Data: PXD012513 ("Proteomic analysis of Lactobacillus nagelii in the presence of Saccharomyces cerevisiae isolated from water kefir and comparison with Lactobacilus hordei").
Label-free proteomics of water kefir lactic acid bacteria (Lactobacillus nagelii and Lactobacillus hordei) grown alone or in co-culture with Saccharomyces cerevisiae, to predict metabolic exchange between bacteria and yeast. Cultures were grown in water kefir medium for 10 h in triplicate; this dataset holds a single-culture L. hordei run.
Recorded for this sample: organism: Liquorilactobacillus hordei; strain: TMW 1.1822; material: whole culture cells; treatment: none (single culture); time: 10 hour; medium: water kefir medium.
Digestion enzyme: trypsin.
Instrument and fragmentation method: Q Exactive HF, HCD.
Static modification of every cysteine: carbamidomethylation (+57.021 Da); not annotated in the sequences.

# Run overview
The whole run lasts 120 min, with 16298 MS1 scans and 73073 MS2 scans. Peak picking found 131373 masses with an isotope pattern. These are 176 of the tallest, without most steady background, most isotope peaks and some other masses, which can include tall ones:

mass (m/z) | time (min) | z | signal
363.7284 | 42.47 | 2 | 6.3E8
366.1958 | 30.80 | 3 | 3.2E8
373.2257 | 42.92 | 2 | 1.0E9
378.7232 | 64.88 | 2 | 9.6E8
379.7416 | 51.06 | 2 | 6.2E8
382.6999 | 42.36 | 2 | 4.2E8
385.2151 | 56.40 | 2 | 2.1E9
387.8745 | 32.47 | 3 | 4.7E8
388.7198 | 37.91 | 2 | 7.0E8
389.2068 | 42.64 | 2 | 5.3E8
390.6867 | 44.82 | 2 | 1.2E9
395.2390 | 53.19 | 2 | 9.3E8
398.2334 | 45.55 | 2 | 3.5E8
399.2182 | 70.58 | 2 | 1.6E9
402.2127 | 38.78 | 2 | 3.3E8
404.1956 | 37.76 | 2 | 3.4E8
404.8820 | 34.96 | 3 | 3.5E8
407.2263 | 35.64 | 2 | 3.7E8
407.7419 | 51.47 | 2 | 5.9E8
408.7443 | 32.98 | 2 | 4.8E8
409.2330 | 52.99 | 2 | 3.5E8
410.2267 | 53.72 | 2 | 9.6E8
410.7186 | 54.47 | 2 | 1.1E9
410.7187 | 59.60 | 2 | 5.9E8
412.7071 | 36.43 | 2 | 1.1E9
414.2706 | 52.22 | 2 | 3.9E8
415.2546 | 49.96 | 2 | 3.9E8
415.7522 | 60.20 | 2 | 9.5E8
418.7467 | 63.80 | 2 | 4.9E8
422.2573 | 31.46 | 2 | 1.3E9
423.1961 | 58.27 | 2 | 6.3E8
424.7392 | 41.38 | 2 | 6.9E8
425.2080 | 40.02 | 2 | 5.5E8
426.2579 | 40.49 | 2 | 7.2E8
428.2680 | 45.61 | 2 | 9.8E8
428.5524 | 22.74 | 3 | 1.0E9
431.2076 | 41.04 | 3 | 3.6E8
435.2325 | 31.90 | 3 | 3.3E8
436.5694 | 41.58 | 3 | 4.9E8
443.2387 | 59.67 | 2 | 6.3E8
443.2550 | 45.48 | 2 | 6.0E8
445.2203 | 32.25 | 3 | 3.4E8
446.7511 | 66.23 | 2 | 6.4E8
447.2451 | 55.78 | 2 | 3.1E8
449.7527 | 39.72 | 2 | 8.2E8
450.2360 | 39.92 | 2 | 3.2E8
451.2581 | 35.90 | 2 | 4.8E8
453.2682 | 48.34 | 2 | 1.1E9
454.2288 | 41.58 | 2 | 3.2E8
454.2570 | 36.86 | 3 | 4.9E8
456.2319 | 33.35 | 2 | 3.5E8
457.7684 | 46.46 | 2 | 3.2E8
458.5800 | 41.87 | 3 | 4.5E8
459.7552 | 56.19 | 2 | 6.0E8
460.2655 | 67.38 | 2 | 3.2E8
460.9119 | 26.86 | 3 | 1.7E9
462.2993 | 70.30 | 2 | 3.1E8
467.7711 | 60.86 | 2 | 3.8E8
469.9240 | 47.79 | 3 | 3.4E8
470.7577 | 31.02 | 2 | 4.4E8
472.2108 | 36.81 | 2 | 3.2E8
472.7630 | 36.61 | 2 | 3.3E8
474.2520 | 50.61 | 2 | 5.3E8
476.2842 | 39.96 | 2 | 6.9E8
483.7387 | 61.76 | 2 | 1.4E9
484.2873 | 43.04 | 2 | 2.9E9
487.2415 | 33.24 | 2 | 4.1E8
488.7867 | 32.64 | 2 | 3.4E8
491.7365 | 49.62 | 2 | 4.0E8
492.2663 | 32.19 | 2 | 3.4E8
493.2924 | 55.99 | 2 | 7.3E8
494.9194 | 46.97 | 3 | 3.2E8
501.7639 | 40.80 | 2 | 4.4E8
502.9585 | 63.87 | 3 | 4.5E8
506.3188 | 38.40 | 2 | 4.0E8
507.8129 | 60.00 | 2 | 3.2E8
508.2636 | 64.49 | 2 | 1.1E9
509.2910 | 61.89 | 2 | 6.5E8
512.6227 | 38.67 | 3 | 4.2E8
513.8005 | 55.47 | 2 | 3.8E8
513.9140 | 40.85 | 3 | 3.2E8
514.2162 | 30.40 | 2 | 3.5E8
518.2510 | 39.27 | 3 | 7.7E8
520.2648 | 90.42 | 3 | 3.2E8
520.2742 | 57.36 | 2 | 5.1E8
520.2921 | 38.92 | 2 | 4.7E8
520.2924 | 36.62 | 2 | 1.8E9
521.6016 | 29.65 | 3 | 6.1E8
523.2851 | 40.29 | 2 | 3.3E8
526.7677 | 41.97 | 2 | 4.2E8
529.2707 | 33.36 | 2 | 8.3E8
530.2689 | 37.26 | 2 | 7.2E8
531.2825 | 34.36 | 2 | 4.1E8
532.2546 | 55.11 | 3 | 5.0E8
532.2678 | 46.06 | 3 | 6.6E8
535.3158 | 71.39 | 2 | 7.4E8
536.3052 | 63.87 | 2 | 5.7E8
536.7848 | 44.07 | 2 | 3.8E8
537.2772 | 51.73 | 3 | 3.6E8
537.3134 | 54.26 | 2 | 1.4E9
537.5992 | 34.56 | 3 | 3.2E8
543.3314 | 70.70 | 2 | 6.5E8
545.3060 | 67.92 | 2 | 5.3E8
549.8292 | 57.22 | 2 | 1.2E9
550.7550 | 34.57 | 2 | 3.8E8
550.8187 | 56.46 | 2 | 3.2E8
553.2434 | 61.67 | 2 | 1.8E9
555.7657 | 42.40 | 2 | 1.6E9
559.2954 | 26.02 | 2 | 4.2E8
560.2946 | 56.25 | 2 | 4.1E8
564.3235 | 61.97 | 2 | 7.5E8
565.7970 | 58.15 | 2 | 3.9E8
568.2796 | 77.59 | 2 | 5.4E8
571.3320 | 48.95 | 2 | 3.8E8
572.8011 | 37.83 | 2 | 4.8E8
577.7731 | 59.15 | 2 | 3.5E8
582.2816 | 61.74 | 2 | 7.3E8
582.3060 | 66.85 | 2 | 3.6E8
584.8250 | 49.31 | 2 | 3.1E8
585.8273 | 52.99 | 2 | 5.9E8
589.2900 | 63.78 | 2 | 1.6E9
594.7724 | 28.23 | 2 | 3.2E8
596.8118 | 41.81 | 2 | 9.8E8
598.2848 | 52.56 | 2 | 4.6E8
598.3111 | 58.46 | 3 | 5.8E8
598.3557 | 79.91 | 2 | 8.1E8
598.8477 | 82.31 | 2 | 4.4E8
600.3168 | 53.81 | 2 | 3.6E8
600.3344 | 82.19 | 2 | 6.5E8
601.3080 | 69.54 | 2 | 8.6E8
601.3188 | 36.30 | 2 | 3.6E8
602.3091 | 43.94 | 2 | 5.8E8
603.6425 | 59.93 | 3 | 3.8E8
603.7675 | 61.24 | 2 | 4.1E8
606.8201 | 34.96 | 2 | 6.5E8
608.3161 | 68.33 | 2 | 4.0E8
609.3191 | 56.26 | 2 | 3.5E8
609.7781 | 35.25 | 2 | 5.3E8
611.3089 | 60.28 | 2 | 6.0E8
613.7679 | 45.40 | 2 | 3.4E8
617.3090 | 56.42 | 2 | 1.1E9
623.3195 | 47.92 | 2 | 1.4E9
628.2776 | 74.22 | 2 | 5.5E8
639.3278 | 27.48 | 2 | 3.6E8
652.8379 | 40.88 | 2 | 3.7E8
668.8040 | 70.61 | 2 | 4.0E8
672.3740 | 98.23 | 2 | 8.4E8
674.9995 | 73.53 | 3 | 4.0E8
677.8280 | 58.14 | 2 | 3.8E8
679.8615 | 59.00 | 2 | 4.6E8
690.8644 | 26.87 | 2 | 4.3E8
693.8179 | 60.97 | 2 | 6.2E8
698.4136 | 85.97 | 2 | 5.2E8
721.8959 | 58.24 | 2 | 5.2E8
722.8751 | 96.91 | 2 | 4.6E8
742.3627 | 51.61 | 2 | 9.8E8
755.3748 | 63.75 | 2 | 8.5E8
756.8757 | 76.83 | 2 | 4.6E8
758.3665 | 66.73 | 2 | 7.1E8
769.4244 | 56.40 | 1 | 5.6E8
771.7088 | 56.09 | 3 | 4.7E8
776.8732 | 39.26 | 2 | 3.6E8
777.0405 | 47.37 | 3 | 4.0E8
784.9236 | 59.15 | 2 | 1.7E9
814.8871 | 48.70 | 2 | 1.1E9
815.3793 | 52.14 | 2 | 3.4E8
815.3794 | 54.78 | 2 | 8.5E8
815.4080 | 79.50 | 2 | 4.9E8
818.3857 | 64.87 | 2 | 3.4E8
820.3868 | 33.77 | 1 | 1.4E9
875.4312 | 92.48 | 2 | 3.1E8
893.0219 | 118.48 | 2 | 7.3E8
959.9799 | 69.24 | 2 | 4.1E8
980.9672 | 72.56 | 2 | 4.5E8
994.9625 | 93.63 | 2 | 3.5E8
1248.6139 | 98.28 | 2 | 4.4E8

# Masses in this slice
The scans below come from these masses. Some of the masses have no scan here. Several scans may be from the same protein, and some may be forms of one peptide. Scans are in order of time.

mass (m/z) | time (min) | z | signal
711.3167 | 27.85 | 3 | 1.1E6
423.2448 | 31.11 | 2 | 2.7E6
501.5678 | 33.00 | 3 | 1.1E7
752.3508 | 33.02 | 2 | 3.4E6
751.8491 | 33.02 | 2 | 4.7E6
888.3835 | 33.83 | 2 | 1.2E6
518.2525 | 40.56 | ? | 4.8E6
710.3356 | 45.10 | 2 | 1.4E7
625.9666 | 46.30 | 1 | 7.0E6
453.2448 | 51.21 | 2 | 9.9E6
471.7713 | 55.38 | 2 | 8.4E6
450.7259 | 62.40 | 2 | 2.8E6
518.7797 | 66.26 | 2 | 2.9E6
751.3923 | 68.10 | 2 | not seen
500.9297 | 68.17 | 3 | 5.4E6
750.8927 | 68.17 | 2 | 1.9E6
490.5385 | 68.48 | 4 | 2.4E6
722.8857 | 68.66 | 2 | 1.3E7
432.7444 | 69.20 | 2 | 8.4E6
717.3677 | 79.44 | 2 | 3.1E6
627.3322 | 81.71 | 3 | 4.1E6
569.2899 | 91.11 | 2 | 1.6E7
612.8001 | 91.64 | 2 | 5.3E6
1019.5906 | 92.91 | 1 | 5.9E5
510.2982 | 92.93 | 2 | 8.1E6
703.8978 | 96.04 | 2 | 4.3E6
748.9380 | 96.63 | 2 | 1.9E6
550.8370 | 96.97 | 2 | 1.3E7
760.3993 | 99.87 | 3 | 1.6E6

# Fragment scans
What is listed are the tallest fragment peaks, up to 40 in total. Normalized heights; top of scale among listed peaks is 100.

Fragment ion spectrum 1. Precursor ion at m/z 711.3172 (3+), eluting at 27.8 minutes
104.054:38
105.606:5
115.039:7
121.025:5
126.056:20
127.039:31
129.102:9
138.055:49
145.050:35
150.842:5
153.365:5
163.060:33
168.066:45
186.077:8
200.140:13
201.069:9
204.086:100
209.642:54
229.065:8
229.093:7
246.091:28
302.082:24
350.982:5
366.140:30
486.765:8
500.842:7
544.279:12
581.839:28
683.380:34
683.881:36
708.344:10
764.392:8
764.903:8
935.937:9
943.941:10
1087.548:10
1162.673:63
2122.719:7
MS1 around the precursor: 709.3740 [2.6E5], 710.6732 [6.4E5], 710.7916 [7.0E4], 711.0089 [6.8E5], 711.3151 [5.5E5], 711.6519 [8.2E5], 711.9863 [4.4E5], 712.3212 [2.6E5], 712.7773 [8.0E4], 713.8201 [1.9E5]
Peak labels:
mz,ion
486.765,y8^2
1087.548,y9 +D
544.279,y9^2
708.344,y12^2 +DNV
943.941,y16^2
246.091,b2 +MN
129.102,y1-H2O
229.065,b2-NH3
104.054,imm(M)
What it could be:
- MNNNNEDNVDLQNNKNNK: low

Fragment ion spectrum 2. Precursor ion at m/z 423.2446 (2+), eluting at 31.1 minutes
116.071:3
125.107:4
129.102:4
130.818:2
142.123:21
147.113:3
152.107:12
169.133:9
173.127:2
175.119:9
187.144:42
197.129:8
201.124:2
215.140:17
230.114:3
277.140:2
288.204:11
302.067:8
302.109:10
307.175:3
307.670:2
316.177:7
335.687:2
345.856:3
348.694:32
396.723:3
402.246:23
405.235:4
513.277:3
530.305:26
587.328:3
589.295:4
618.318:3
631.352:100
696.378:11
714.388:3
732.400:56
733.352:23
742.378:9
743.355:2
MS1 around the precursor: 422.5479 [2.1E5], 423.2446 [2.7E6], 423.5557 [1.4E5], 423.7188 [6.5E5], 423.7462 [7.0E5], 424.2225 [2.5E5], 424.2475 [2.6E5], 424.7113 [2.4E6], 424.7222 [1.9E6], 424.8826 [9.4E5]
Peak labels:
mz,ion
175.119,y1 +R
288.204,y2 +I
402.246,y3 +N
530.305,y4 +Q
631.352,y5 +T
316.177,y5^2
732.400,y6 +T
215.140,b2 +LT
513.277,y4-NH3
307.175,y5-H2O^2
307.670,y5-NH3^2
714.388,y6-H2O
197.129,b2-H2O
187.144,a2
230.114,int(TQ)
What it could be:
- LTTQNIR: high

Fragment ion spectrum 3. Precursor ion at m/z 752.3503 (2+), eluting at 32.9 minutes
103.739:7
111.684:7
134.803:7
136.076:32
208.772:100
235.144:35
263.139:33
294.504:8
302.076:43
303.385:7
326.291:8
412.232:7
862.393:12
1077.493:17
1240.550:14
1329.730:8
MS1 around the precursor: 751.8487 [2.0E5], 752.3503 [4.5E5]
Peak labels:
mz,ion
412.232,y3 +HQK
862.393,y7
1077.493,y9 +SQ
1240.550,y10 +Y
263.139,b2 +VY
235.144,a2
136.076,imm(Y)
What it could be:
- VYYSQTYGEHQK at M+1: fairly high

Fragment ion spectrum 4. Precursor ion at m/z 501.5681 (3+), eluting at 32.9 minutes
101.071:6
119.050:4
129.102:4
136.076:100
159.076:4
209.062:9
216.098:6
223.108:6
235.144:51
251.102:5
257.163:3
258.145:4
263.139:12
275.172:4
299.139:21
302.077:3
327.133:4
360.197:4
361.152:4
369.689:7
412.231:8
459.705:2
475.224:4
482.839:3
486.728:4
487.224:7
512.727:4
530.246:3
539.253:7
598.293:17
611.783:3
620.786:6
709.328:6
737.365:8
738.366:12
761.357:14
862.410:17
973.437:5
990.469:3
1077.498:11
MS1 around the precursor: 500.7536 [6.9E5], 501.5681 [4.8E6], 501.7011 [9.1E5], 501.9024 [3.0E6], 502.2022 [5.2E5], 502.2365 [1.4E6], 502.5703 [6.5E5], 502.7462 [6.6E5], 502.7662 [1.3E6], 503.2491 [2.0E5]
Peak labels:
mz,ion
275.172,y2 +QK
412.231,y3 +H
598.293,y5 +GE
761.357,y6 +Y
862.410,y7 +T
990.469,y8 +Q
1077.498,y9 +S
539.253,y9^2
620.786,y10^2 +Y
263.139,b2 +VY
129.102,y1-H2O
257.163,y2-H2O
258.145,y2-NH3
973.437,y8-NH3
486.728,y8-H2O^2
487.224,y8-NH3^2
530.246,y9-H2O^2
611.783,y10-H2O^2
235.144,a2
216.098,int(SQ)
223.108,int(YS-CO)
251.102,int(YS)
299.139,int(YY-CO)
327.133,int(YY)
101.071,imm(Q)
136.076,imm(Y)
What it could be:
- VYYSQTYGEHQK: high

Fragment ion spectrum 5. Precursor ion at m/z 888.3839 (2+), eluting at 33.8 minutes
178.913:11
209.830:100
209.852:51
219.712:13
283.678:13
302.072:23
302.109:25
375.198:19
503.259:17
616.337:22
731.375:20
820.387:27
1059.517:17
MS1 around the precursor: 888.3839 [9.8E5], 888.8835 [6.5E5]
Peak labels:
mz,ion
375.198,y3 +NNK
503.259,y4 +Q
616.337,y5 +L
731.375,y6 +D
1059.517,y9 +DNV
What it could be:
- MNNNNEDNVDLQNNK: fairly high

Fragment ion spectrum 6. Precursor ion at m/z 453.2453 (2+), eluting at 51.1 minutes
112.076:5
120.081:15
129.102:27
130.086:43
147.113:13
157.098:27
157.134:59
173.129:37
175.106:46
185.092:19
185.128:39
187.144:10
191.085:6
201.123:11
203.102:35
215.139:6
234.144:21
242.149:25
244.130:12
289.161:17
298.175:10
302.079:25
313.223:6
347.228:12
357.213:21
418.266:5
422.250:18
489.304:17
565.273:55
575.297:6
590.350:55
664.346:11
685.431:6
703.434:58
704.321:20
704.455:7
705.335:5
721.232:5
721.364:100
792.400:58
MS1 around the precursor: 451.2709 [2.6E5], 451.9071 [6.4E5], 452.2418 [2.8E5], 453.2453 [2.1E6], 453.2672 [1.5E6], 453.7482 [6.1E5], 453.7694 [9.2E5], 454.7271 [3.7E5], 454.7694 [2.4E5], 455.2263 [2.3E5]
Peak labels:
mz,ion
289.161,y2 +NR
565.273,y4 +FE
664.346,y5 +V
721.364,y6 +G
792.400,y7 +A
185.128,b2 +IA
242.149,b3 +G
157.134,a2
120.081,imm(F)
What it could be:
- IAGVFENR: high
Likely interfering peptide: TTLTAAISK [z=2] - y1 147.113, b2 203.102, y2 234.144, y3 347.228, y4 418.266, y5 489.304, y6 590.350, y7 703.434

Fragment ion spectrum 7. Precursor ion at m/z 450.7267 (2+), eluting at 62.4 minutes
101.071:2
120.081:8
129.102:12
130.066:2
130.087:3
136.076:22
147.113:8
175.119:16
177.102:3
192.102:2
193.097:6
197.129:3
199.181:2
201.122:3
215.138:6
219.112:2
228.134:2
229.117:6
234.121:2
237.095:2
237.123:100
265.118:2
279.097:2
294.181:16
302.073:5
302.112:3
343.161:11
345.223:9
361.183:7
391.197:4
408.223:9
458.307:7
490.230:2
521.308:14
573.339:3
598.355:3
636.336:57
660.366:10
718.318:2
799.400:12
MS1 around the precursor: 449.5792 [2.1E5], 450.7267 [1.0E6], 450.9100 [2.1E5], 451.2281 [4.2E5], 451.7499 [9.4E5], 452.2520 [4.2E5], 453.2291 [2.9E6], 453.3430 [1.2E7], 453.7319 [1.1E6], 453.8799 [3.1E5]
Peak labels: none made
What it could be: no reliable match

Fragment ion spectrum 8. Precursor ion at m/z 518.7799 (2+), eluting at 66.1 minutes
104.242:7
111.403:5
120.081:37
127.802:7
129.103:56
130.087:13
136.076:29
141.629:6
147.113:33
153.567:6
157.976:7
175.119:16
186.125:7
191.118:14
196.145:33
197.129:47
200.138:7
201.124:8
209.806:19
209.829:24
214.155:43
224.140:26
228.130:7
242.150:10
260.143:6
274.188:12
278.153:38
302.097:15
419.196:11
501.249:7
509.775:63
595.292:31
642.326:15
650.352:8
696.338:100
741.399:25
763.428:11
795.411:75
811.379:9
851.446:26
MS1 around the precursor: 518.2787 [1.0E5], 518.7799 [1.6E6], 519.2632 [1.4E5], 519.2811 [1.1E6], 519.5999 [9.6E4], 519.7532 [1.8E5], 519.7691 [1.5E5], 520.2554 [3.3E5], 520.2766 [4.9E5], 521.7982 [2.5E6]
Peak labels:
mz,ion
147.113,y1 +K
278.153,y2 +M
595.292,y5 +SMV
696.338,y6 +T
795.411,y7 +V
242.150,b2 +QL
129.103,y1-H2O
130.087,y1-NH3
260.143,y2-H2O
224.140,b2-H2O
642.326,b6-H2O
741.399,b7-H2O
214.155,a2
509.775,precursor-H2O^2
201.124,int(VT)
419.196,int(VTSM)
What it could be:
- QLVTSMVMK: high

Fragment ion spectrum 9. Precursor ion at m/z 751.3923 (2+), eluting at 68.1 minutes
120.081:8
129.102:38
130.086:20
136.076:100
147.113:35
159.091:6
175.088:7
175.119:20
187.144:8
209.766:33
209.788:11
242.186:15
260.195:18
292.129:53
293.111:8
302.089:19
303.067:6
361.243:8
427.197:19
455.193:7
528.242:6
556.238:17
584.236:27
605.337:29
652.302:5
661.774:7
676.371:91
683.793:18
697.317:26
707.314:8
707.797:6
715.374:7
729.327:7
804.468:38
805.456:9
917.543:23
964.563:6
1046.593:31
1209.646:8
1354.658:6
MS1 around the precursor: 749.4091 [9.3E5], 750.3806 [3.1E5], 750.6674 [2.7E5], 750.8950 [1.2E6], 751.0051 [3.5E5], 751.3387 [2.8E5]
Peak labels:
mz,ion
147.113,y1 +K
260.195,y2 +L
361.243,y3 +T
676.371,y6 +PSM
804.468,y7 +K
917.543,y8 +L
1046.593,y9 +E
1209.646,y10 +Y
605.337,y10^2
715.374,y12^2 +GY
292.129,b3 +AGY
455.193,b4 +Y
584.236,b5 +E
697.317,b6 +L
1354.658,b12
129.102,y1-H2O
130.086,y1-NH3
242.186,y2-H2O
427.197,a4
556.238,a5
293.111,int(YE)
136.076,imm(Y)
What it could be:
- AGYYELKPSMTLK at M+1: high

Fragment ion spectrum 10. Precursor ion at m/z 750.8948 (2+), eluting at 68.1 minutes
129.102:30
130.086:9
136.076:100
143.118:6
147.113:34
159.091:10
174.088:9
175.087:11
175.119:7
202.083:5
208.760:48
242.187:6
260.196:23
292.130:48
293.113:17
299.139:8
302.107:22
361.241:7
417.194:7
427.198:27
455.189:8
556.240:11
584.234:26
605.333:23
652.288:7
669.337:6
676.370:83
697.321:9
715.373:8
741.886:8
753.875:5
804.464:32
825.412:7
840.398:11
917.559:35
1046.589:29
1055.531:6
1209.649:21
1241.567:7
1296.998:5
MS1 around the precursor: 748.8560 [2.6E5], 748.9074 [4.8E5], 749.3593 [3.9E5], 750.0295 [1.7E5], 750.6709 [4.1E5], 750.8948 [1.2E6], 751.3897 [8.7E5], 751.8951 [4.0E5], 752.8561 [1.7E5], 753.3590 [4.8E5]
Peak labels:
mz,ion
147.113,y1 +K
260.196,y2 +L
361.241,y3 +T
676.370,y6 +PSM
804.464,y7 +K
917.559,y8 +L
1046.589,y9 +E
1209.649,y10 +Y
605.333,y10^2
715.373,y12^2 +GY
292.130,b3 +AGY
455.189,b4 +Y
584.234,b5 +E
697.321,b6 +L
825.412,b7 +K
129.102,y1-H2O
130.086,y1-NH3
242.187,y2-H2O
427.198,a4
556.240,a5
741.886,precursor-H2O^2
293.113,int(YE)
136.076,imm(Y)
What it could be:
- AGYYELKPSMTLK: high

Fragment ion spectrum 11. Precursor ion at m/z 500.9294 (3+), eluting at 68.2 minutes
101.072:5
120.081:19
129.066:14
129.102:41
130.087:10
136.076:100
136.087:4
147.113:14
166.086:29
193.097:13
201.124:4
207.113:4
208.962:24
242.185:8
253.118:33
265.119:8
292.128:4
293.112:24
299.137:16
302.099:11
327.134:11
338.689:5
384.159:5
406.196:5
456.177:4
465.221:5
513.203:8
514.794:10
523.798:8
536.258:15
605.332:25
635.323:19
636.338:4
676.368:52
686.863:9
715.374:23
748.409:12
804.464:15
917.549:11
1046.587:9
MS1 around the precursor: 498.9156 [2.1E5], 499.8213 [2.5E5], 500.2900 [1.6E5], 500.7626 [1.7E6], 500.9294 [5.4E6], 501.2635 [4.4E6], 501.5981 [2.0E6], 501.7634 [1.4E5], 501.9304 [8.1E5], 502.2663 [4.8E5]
The same neutral mass as scan 10, in a different charge state and at about the same time. Shared peaks include that scan's b3, y1, y6, y7, y8, y9, y10^2 and y12^2.
Peak labels:
mz,ion
147.113,y1 +K
676.368,y6
338.689,y6^2
804.464,y7 +K
917.549,y8 +L
1046.587,y9 +E
523.798,y9^2
605.332,y10^2 +Y
686.863,y11^2 +Y
715.374,y12^2 +G
129.066,b2 +AG
292.128,b3 +Y
129.102,y1-H2O
130.087,y1-NH3
242.185,y2-H2O
514.794,y9-H2O^2
101.072,a2
265.119,int(YE-CO)
293.112,int(YE)
299.137,int(YY-CO)
327.134,int(YY)
406.196,int(YEL)
456.177,int(YYE)
136.076,imm(Y)
What it could be:
- AGYYELKPSMTLK: high

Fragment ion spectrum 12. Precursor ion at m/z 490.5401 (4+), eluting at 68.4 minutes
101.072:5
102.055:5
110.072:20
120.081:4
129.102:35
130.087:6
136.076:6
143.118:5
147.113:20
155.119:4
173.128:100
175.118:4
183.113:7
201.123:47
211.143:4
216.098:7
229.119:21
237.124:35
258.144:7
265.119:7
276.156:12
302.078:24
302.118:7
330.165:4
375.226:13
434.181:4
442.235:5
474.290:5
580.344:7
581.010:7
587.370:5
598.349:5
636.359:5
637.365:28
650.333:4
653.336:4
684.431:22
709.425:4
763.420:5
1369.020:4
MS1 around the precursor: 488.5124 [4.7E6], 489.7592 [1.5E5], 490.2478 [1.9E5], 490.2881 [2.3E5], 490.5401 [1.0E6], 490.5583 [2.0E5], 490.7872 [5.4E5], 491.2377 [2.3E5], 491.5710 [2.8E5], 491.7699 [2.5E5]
Peak labels: none made
What it could be: no peptide assigned

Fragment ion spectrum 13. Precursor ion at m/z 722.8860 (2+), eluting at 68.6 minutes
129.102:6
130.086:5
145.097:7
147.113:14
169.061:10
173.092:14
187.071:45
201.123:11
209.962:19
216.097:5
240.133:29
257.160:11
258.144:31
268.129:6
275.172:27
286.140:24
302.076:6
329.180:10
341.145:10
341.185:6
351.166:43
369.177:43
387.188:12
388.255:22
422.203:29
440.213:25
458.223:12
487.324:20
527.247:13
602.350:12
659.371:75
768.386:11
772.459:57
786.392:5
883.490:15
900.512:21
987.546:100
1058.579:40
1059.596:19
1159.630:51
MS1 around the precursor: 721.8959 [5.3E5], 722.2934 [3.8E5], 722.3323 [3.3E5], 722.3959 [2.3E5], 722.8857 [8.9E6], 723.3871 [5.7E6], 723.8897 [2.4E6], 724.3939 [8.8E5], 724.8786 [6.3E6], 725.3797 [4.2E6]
Peak labels:
mz,ion
147.113,y1 +K
275.172,y2 +Q
388.255,y3 +I
487.324,y4 +V
602.350,y5 +D
659.371,y6 +G
772.459,y7 +I
900.512,y8 +Q
987.546,y9 +S
1058.579,y10 +A
1159.630,y11 +T
187.071,b2 +EG
286.140,b3 +V
387.188,b4 +T
458.223,b5 +A
786.392,b8 +SQI
129.102,y1-H2O
130.086,y1-NH3
257.160,y2-H2O
883.490,y8-NH3
169.061,b2-H2O
268.129,b3-H2O
369.177,b4-H2O
440.213,b5-H2O
527.247,b6-H2O
768.386,b8-H2O
258.144,a3
145.097,int(TA-CO)
173.092,int(TA)
201.123,int(VT)
216.097,int(SQ)
329.180,int(SQI)
What it could be:
- EGVTASQIGDVIQK: high

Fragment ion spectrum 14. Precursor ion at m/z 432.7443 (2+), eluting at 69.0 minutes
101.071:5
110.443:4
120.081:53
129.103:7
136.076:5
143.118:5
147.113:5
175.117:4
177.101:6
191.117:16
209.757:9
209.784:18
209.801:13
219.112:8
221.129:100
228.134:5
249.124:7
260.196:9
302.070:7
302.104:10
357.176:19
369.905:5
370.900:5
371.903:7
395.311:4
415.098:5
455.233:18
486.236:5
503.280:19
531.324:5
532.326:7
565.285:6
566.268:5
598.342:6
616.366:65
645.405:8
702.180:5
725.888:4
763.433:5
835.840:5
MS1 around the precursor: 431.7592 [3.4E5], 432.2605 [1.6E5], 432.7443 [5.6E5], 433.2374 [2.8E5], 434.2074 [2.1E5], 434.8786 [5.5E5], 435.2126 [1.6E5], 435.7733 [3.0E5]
Peak labels:
mz,ion
147.113,y1 +K
260.196,y2 +L
503.280,y4 +NE
616.366,y5 +L
763.433,y6 +F
249.124,b2 +TF
129.103,y1-H2O
221.129,a2
228.134,int(LN)
357.176,int(LNE)
120.081,imm(F)
What it could be:
- TFLNELK: high

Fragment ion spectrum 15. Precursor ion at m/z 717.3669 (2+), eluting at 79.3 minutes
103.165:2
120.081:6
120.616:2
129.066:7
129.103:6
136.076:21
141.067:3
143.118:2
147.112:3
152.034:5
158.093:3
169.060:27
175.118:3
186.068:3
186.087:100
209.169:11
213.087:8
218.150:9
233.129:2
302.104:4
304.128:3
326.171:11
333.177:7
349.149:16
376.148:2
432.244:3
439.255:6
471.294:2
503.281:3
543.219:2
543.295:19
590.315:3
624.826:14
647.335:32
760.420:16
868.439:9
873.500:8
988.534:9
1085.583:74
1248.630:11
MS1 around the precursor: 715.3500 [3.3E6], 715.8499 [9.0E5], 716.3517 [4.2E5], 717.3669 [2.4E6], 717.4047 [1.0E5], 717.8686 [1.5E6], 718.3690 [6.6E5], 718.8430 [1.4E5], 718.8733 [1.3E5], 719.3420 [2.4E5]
Peak labels:
mz,ion
147.112,y1 +K
218.150,y2 +A
333.177,y3 +D
432.244,y4 +V
503.281,y5 +A
590.315,y6 +S
647.335,y7 +G
760.420,y8 +L
873.500,y9 +L
988.534,y10 +D
1085.583,y11 +P
543.295,y11^2
624.826,y12^2 +Y
186.087,b2 +GQ
349.149,b3 +Y
129.103,y1-H2O
169.060,b2-NH3
543.219,b5-H2O
158.093,a2
213.087,int(PD)
326.171,int(PDL)
376.148,int(YPD)
439.255,int(PDLL)
136.076,imm(Y)
What it could be:
- GQYPDLLGSAVDAK: high

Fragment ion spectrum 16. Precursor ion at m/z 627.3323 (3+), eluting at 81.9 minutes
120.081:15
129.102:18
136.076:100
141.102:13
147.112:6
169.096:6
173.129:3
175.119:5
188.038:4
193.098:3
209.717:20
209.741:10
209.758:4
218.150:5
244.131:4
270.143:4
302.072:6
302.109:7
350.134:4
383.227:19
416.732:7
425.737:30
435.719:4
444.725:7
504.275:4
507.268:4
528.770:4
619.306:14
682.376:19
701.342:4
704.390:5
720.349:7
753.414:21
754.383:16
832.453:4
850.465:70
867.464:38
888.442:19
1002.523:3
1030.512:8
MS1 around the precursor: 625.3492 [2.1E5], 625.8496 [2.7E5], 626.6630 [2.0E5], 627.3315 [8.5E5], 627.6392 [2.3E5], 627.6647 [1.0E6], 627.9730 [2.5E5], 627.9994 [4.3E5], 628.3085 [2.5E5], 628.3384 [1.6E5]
Peak labels:
mz,ion
147.112,y1 +K
218.150,y2 +A
682.376,y6
753.414,y7 +A
850.465,y8 +P
425.737,y8^2
507.268,y9^2 +Y
754.383,b6
867.464,b7 +L
129.102,y1-H2O
832.453,y8-H2O
416.732,y8-H2O^2
141.102,int(PA-CO)
169.096,int(PA)
270.143,int(PAT)
350.134,int(EGY)
136.076,imm(Y)
What it could be:
- YKLEGYLYPATYTVAK: fairly high

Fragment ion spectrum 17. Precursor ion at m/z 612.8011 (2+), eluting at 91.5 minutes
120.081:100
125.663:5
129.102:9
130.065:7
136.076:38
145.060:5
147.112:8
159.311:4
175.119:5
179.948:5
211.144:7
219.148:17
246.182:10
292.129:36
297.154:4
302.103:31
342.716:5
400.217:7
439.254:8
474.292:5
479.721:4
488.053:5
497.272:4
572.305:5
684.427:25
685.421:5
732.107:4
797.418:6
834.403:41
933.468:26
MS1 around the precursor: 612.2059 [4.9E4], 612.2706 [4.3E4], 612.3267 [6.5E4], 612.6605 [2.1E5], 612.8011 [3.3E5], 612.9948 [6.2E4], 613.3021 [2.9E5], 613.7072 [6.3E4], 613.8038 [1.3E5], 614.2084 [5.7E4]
Peak labels:
mz,ion
147.112,y1 +K
246.182,y2 +V
572.305,y4 +YY
834.403,y6 +FD
933.468,y7 +V
145.060,b2 +SG
292.129,b3 +F
129.102,y1-H2O
120.081,imm(F)
136.076,imm(Y)
What it could be:
- SGFVFDYYVK: high

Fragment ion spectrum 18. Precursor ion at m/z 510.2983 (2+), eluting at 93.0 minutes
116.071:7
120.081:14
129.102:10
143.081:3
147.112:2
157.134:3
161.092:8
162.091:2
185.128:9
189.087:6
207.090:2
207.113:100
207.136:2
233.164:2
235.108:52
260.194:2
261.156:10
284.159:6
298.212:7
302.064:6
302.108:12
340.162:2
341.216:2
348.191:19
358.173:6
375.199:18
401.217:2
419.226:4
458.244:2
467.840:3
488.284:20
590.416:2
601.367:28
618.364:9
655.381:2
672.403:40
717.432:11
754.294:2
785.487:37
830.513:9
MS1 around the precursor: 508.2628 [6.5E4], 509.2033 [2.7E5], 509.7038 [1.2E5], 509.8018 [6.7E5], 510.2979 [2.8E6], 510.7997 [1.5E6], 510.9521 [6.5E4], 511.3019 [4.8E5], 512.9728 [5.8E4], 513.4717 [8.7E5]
Peak labels:
mz,ion
147.112,y1 +K
261.156,y2 +N
375.199,y3 +N
488.284,y4 +L
601.367,y5 +L
672.403,y6 +A
785.487,y7 +L
235.108,b2 +SF
348.191,b3 +L
419.226,b4 +A
129.102,y1-H2O
358.173,y3-NH3
655.381,y6-NH3
401.217,b4-H2O
207.113,a2
157.134,int(LA-CO)
185.128,int(LA)
298.212,int(LAL)
341.216,int(LLN)
120.081,imm(F)
What it could be:
- SFLALLNNK: high

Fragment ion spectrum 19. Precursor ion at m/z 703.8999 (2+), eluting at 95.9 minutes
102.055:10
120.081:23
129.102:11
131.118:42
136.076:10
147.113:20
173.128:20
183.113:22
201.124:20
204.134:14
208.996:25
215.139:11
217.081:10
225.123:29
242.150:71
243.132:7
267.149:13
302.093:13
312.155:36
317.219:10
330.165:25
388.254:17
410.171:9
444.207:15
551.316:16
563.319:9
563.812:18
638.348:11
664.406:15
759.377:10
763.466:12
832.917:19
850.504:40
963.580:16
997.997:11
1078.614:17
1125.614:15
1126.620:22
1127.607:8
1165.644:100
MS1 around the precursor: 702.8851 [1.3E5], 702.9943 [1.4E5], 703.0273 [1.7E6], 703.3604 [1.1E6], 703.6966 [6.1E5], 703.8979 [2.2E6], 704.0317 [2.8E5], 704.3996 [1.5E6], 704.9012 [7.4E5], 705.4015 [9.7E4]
Peak labels:
mz,ion
147.113,y1 +K
204.134,y2 +G
317.219,y3 +L
388.254,y4 +A
551.316,y5 +Y
664.406,y6 +L
763.466,y7 +V
850.504,y8 +S
963.580,y9 +I
1078.614,y10 +D
1165.644,y11 +S
242.150,b2 +IQ
444.207,b4 +SD
129.102,y1-H2O
638.348,y12-H2O^2
225.123,b2-NH3
312.155,b3-NH3
173.128,int(IS-CO)
183.113,int(IS-H2O)
201.124,int(IS)
136.076,imm(Y)
What it could be:
- IQSDISVLYALGK: high

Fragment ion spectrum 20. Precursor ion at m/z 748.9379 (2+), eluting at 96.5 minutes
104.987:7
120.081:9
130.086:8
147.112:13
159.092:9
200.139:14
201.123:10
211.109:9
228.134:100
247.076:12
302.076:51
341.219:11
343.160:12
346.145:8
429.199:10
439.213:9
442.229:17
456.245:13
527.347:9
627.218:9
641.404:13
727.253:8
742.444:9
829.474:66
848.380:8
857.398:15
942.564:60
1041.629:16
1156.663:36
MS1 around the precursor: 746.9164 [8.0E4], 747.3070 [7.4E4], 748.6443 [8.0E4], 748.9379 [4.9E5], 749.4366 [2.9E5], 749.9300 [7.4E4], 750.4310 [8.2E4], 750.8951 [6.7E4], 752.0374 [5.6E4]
Peak labels:
mz,ion
147.112,y1 +K
527.347,y5
641.404,y6 +N
742.444,y7 +T
829.474,y8 +S
942.564,y9 +L
1041.629,y10 +V
1156.663,y11 +D
228.134,b2 +IN
341.219,b3 +L
456.245,b4 +D
130.086,y1-NH3
211.109,b2-NH3
439.213,b4-NH3
200.139,a2
201.123,int(LS)
343.160,int(NLD)
442.229,int(NLDV)
What it could be:
- INLDVLSTNPVAIK: high

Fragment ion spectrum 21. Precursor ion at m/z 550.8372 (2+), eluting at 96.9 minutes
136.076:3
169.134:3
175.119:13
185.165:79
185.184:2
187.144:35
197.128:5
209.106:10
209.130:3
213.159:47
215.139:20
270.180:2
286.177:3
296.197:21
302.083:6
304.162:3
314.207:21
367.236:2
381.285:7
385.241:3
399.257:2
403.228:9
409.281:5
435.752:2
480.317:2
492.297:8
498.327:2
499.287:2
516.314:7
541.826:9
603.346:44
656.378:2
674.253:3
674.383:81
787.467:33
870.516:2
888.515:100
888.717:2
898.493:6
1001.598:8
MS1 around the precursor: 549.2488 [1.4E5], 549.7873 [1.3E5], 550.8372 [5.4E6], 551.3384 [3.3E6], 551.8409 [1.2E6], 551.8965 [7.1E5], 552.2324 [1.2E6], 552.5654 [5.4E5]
Peak labels:
mz,ion
175.119,y1 +R
304.162,y2 +E
403.228,y3 +V
516.314,y4 +L
603.346,y5 +S
674.383,y6 +A
787.467,y7 +L
888.515,y8 +T
1001.598,y9 +L
213.159,b2 +VL
314.207,b3 +T
498.327,b5 +LA
499.287,y4-NH3
656.378,y6-H2O
435.752,y8-H2O^2
492.297,y9-H2O^2
296.197,b3-H2O
409.281,b4-H2O
480.317,b5-H2O
185.165,a2
541.826,precursor-H2O^2
187.144,int(LT-CO)
197.128,int(LT-H2O)
215.139,int(LT)
286.177,int(TLA)
385.241,int(LASL)
399.257,int(LTLA)
What it could be:
- VLTLASLVER: high

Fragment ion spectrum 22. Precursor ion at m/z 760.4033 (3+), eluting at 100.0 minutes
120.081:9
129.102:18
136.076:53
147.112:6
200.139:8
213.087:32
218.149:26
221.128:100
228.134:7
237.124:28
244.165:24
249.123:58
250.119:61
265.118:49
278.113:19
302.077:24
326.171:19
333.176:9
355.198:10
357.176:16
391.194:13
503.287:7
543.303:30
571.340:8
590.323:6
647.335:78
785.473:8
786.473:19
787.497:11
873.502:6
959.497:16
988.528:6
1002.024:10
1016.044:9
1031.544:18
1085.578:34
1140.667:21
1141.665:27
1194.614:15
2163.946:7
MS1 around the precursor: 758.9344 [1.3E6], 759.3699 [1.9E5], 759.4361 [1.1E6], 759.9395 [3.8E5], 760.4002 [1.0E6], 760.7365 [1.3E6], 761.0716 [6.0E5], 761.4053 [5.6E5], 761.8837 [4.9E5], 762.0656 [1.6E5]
Compared with scan 15, the neutral mass is about 845.47 Da heavier. Shared peaks include scan 15's y1, y2, y3, y5, y7, y9, y10 and y11. Moved by the same mass: scan 15's b2 to 1031.544 (b9 here), b3 to 1194.614 (b10 here).
Peak labels:
mz,ion
147.112,y1 +K
218.149,y2 +A
333.176,y3 +D
503.287,y5 +AV
647.335,y7 +GS
873.502,y9 +LL
988.528,y10 +D
1085.578,y11 +P
959.497,y18^2
1016.044,y19^2 +L
249.123,b2 +TF
1031.544,b9
1194.614,b10 +Y
129.102,y1-H2O
200.139,y2-H2O
221.128,a2
213.087,int(PD)
228.134,int(LN)
326.171,int(PDL)
357.176,int(LNE)
120.081,imm(F)
136.076,imm(Y)
What it could be:
- TFLNELKGQYPDLLGSAVDAK: high

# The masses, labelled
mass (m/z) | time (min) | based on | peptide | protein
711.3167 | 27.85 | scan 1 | MNNNNEDNVDLQNNKNNK (uncertain) | mltG, if the peptide is right
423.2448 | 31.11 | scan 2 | LTTQNIR | GNAT family N-acetyltransferase (A0A3S6QN63)
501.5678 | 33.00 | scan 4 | VYYSQTYGEHQK | mltG
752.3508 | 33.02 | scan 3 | VYYSQTYGEHQK at M+1 | mltG
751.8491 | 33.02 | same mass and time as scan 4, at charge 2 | VYYSQTYGEHQK | mltG
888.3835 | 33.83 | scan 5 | MNNNNEDNVDLQNNK | mltG
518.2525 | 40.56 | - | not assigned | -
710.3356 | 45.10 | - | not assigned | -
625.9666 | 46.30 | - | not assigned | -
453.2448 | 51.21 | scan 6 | IAGVFENR | mltG
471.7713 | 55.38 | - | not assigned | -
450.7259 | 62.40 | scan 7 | not assigned | -
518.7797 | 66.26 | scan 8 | QLVTSMVMK | mltG
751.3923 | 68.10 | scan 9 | AGYYELKPSMTLK at M+1 | mltG
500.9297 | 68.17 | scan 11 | AGYYELKPSMTLK | mltG
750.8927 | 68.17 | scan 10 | AGYYELKPSMTLK | mltG
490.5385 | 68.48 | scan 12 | not assigned | -
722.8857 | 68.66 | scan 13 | EGVTASQIGDVIQK | mltG
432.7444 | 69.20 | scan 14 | TFLNELK | mltG
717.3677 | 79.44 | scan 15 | GQYPDLLGSAVDAK | mltG
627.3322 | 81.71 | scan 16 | YKLEGYLYPATYTVAK | mltG
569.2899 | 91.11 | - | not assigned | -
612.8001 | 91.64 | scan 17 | SGFVFDYYVK | mltG
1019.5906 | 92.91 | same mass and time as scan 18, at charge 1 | SFLALLNNK | mltG
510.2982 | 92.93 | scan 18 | SFLALLNNK | mltG
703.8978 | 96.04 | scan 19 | IQSDISVLYALGK | mltG
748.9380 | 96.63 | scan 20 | INLDVLSTNPVAIK | GNAT family N-acetyltransferase (A0A3S6QN63)
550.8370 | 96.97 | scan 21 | VLTLASLVER | mltG
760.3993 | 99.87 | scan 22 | TFLNELKGQYPDLLGSAVDAK | mltG

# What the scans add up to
- Scans 2 and 20: 2 peptides of GNAT family N-acetyltransferase (BSQ49_03875, A0A3S6QN63, Liquorilactobacillus hordei). These scans cover residues 8-14 and 110-123 of its 157 residues.
- Scans 3, 4, 5, 6, 8, 9, 10, 11, 13, 14, 15, 16, 17, 18, 19, 21 and 22: 14 peptides of Endolytic murein transglycosylase (mltG, A0A3Q8C9C6, Liquorilactobacillus hordei). These scans cover residues 1-15, 87-96, 105-117, 141-154, 162-191, 195-210, 216-224, 246-255, 266-273, 280-292 and 354-365 of its 375 residues. Scan 1 may belong here too.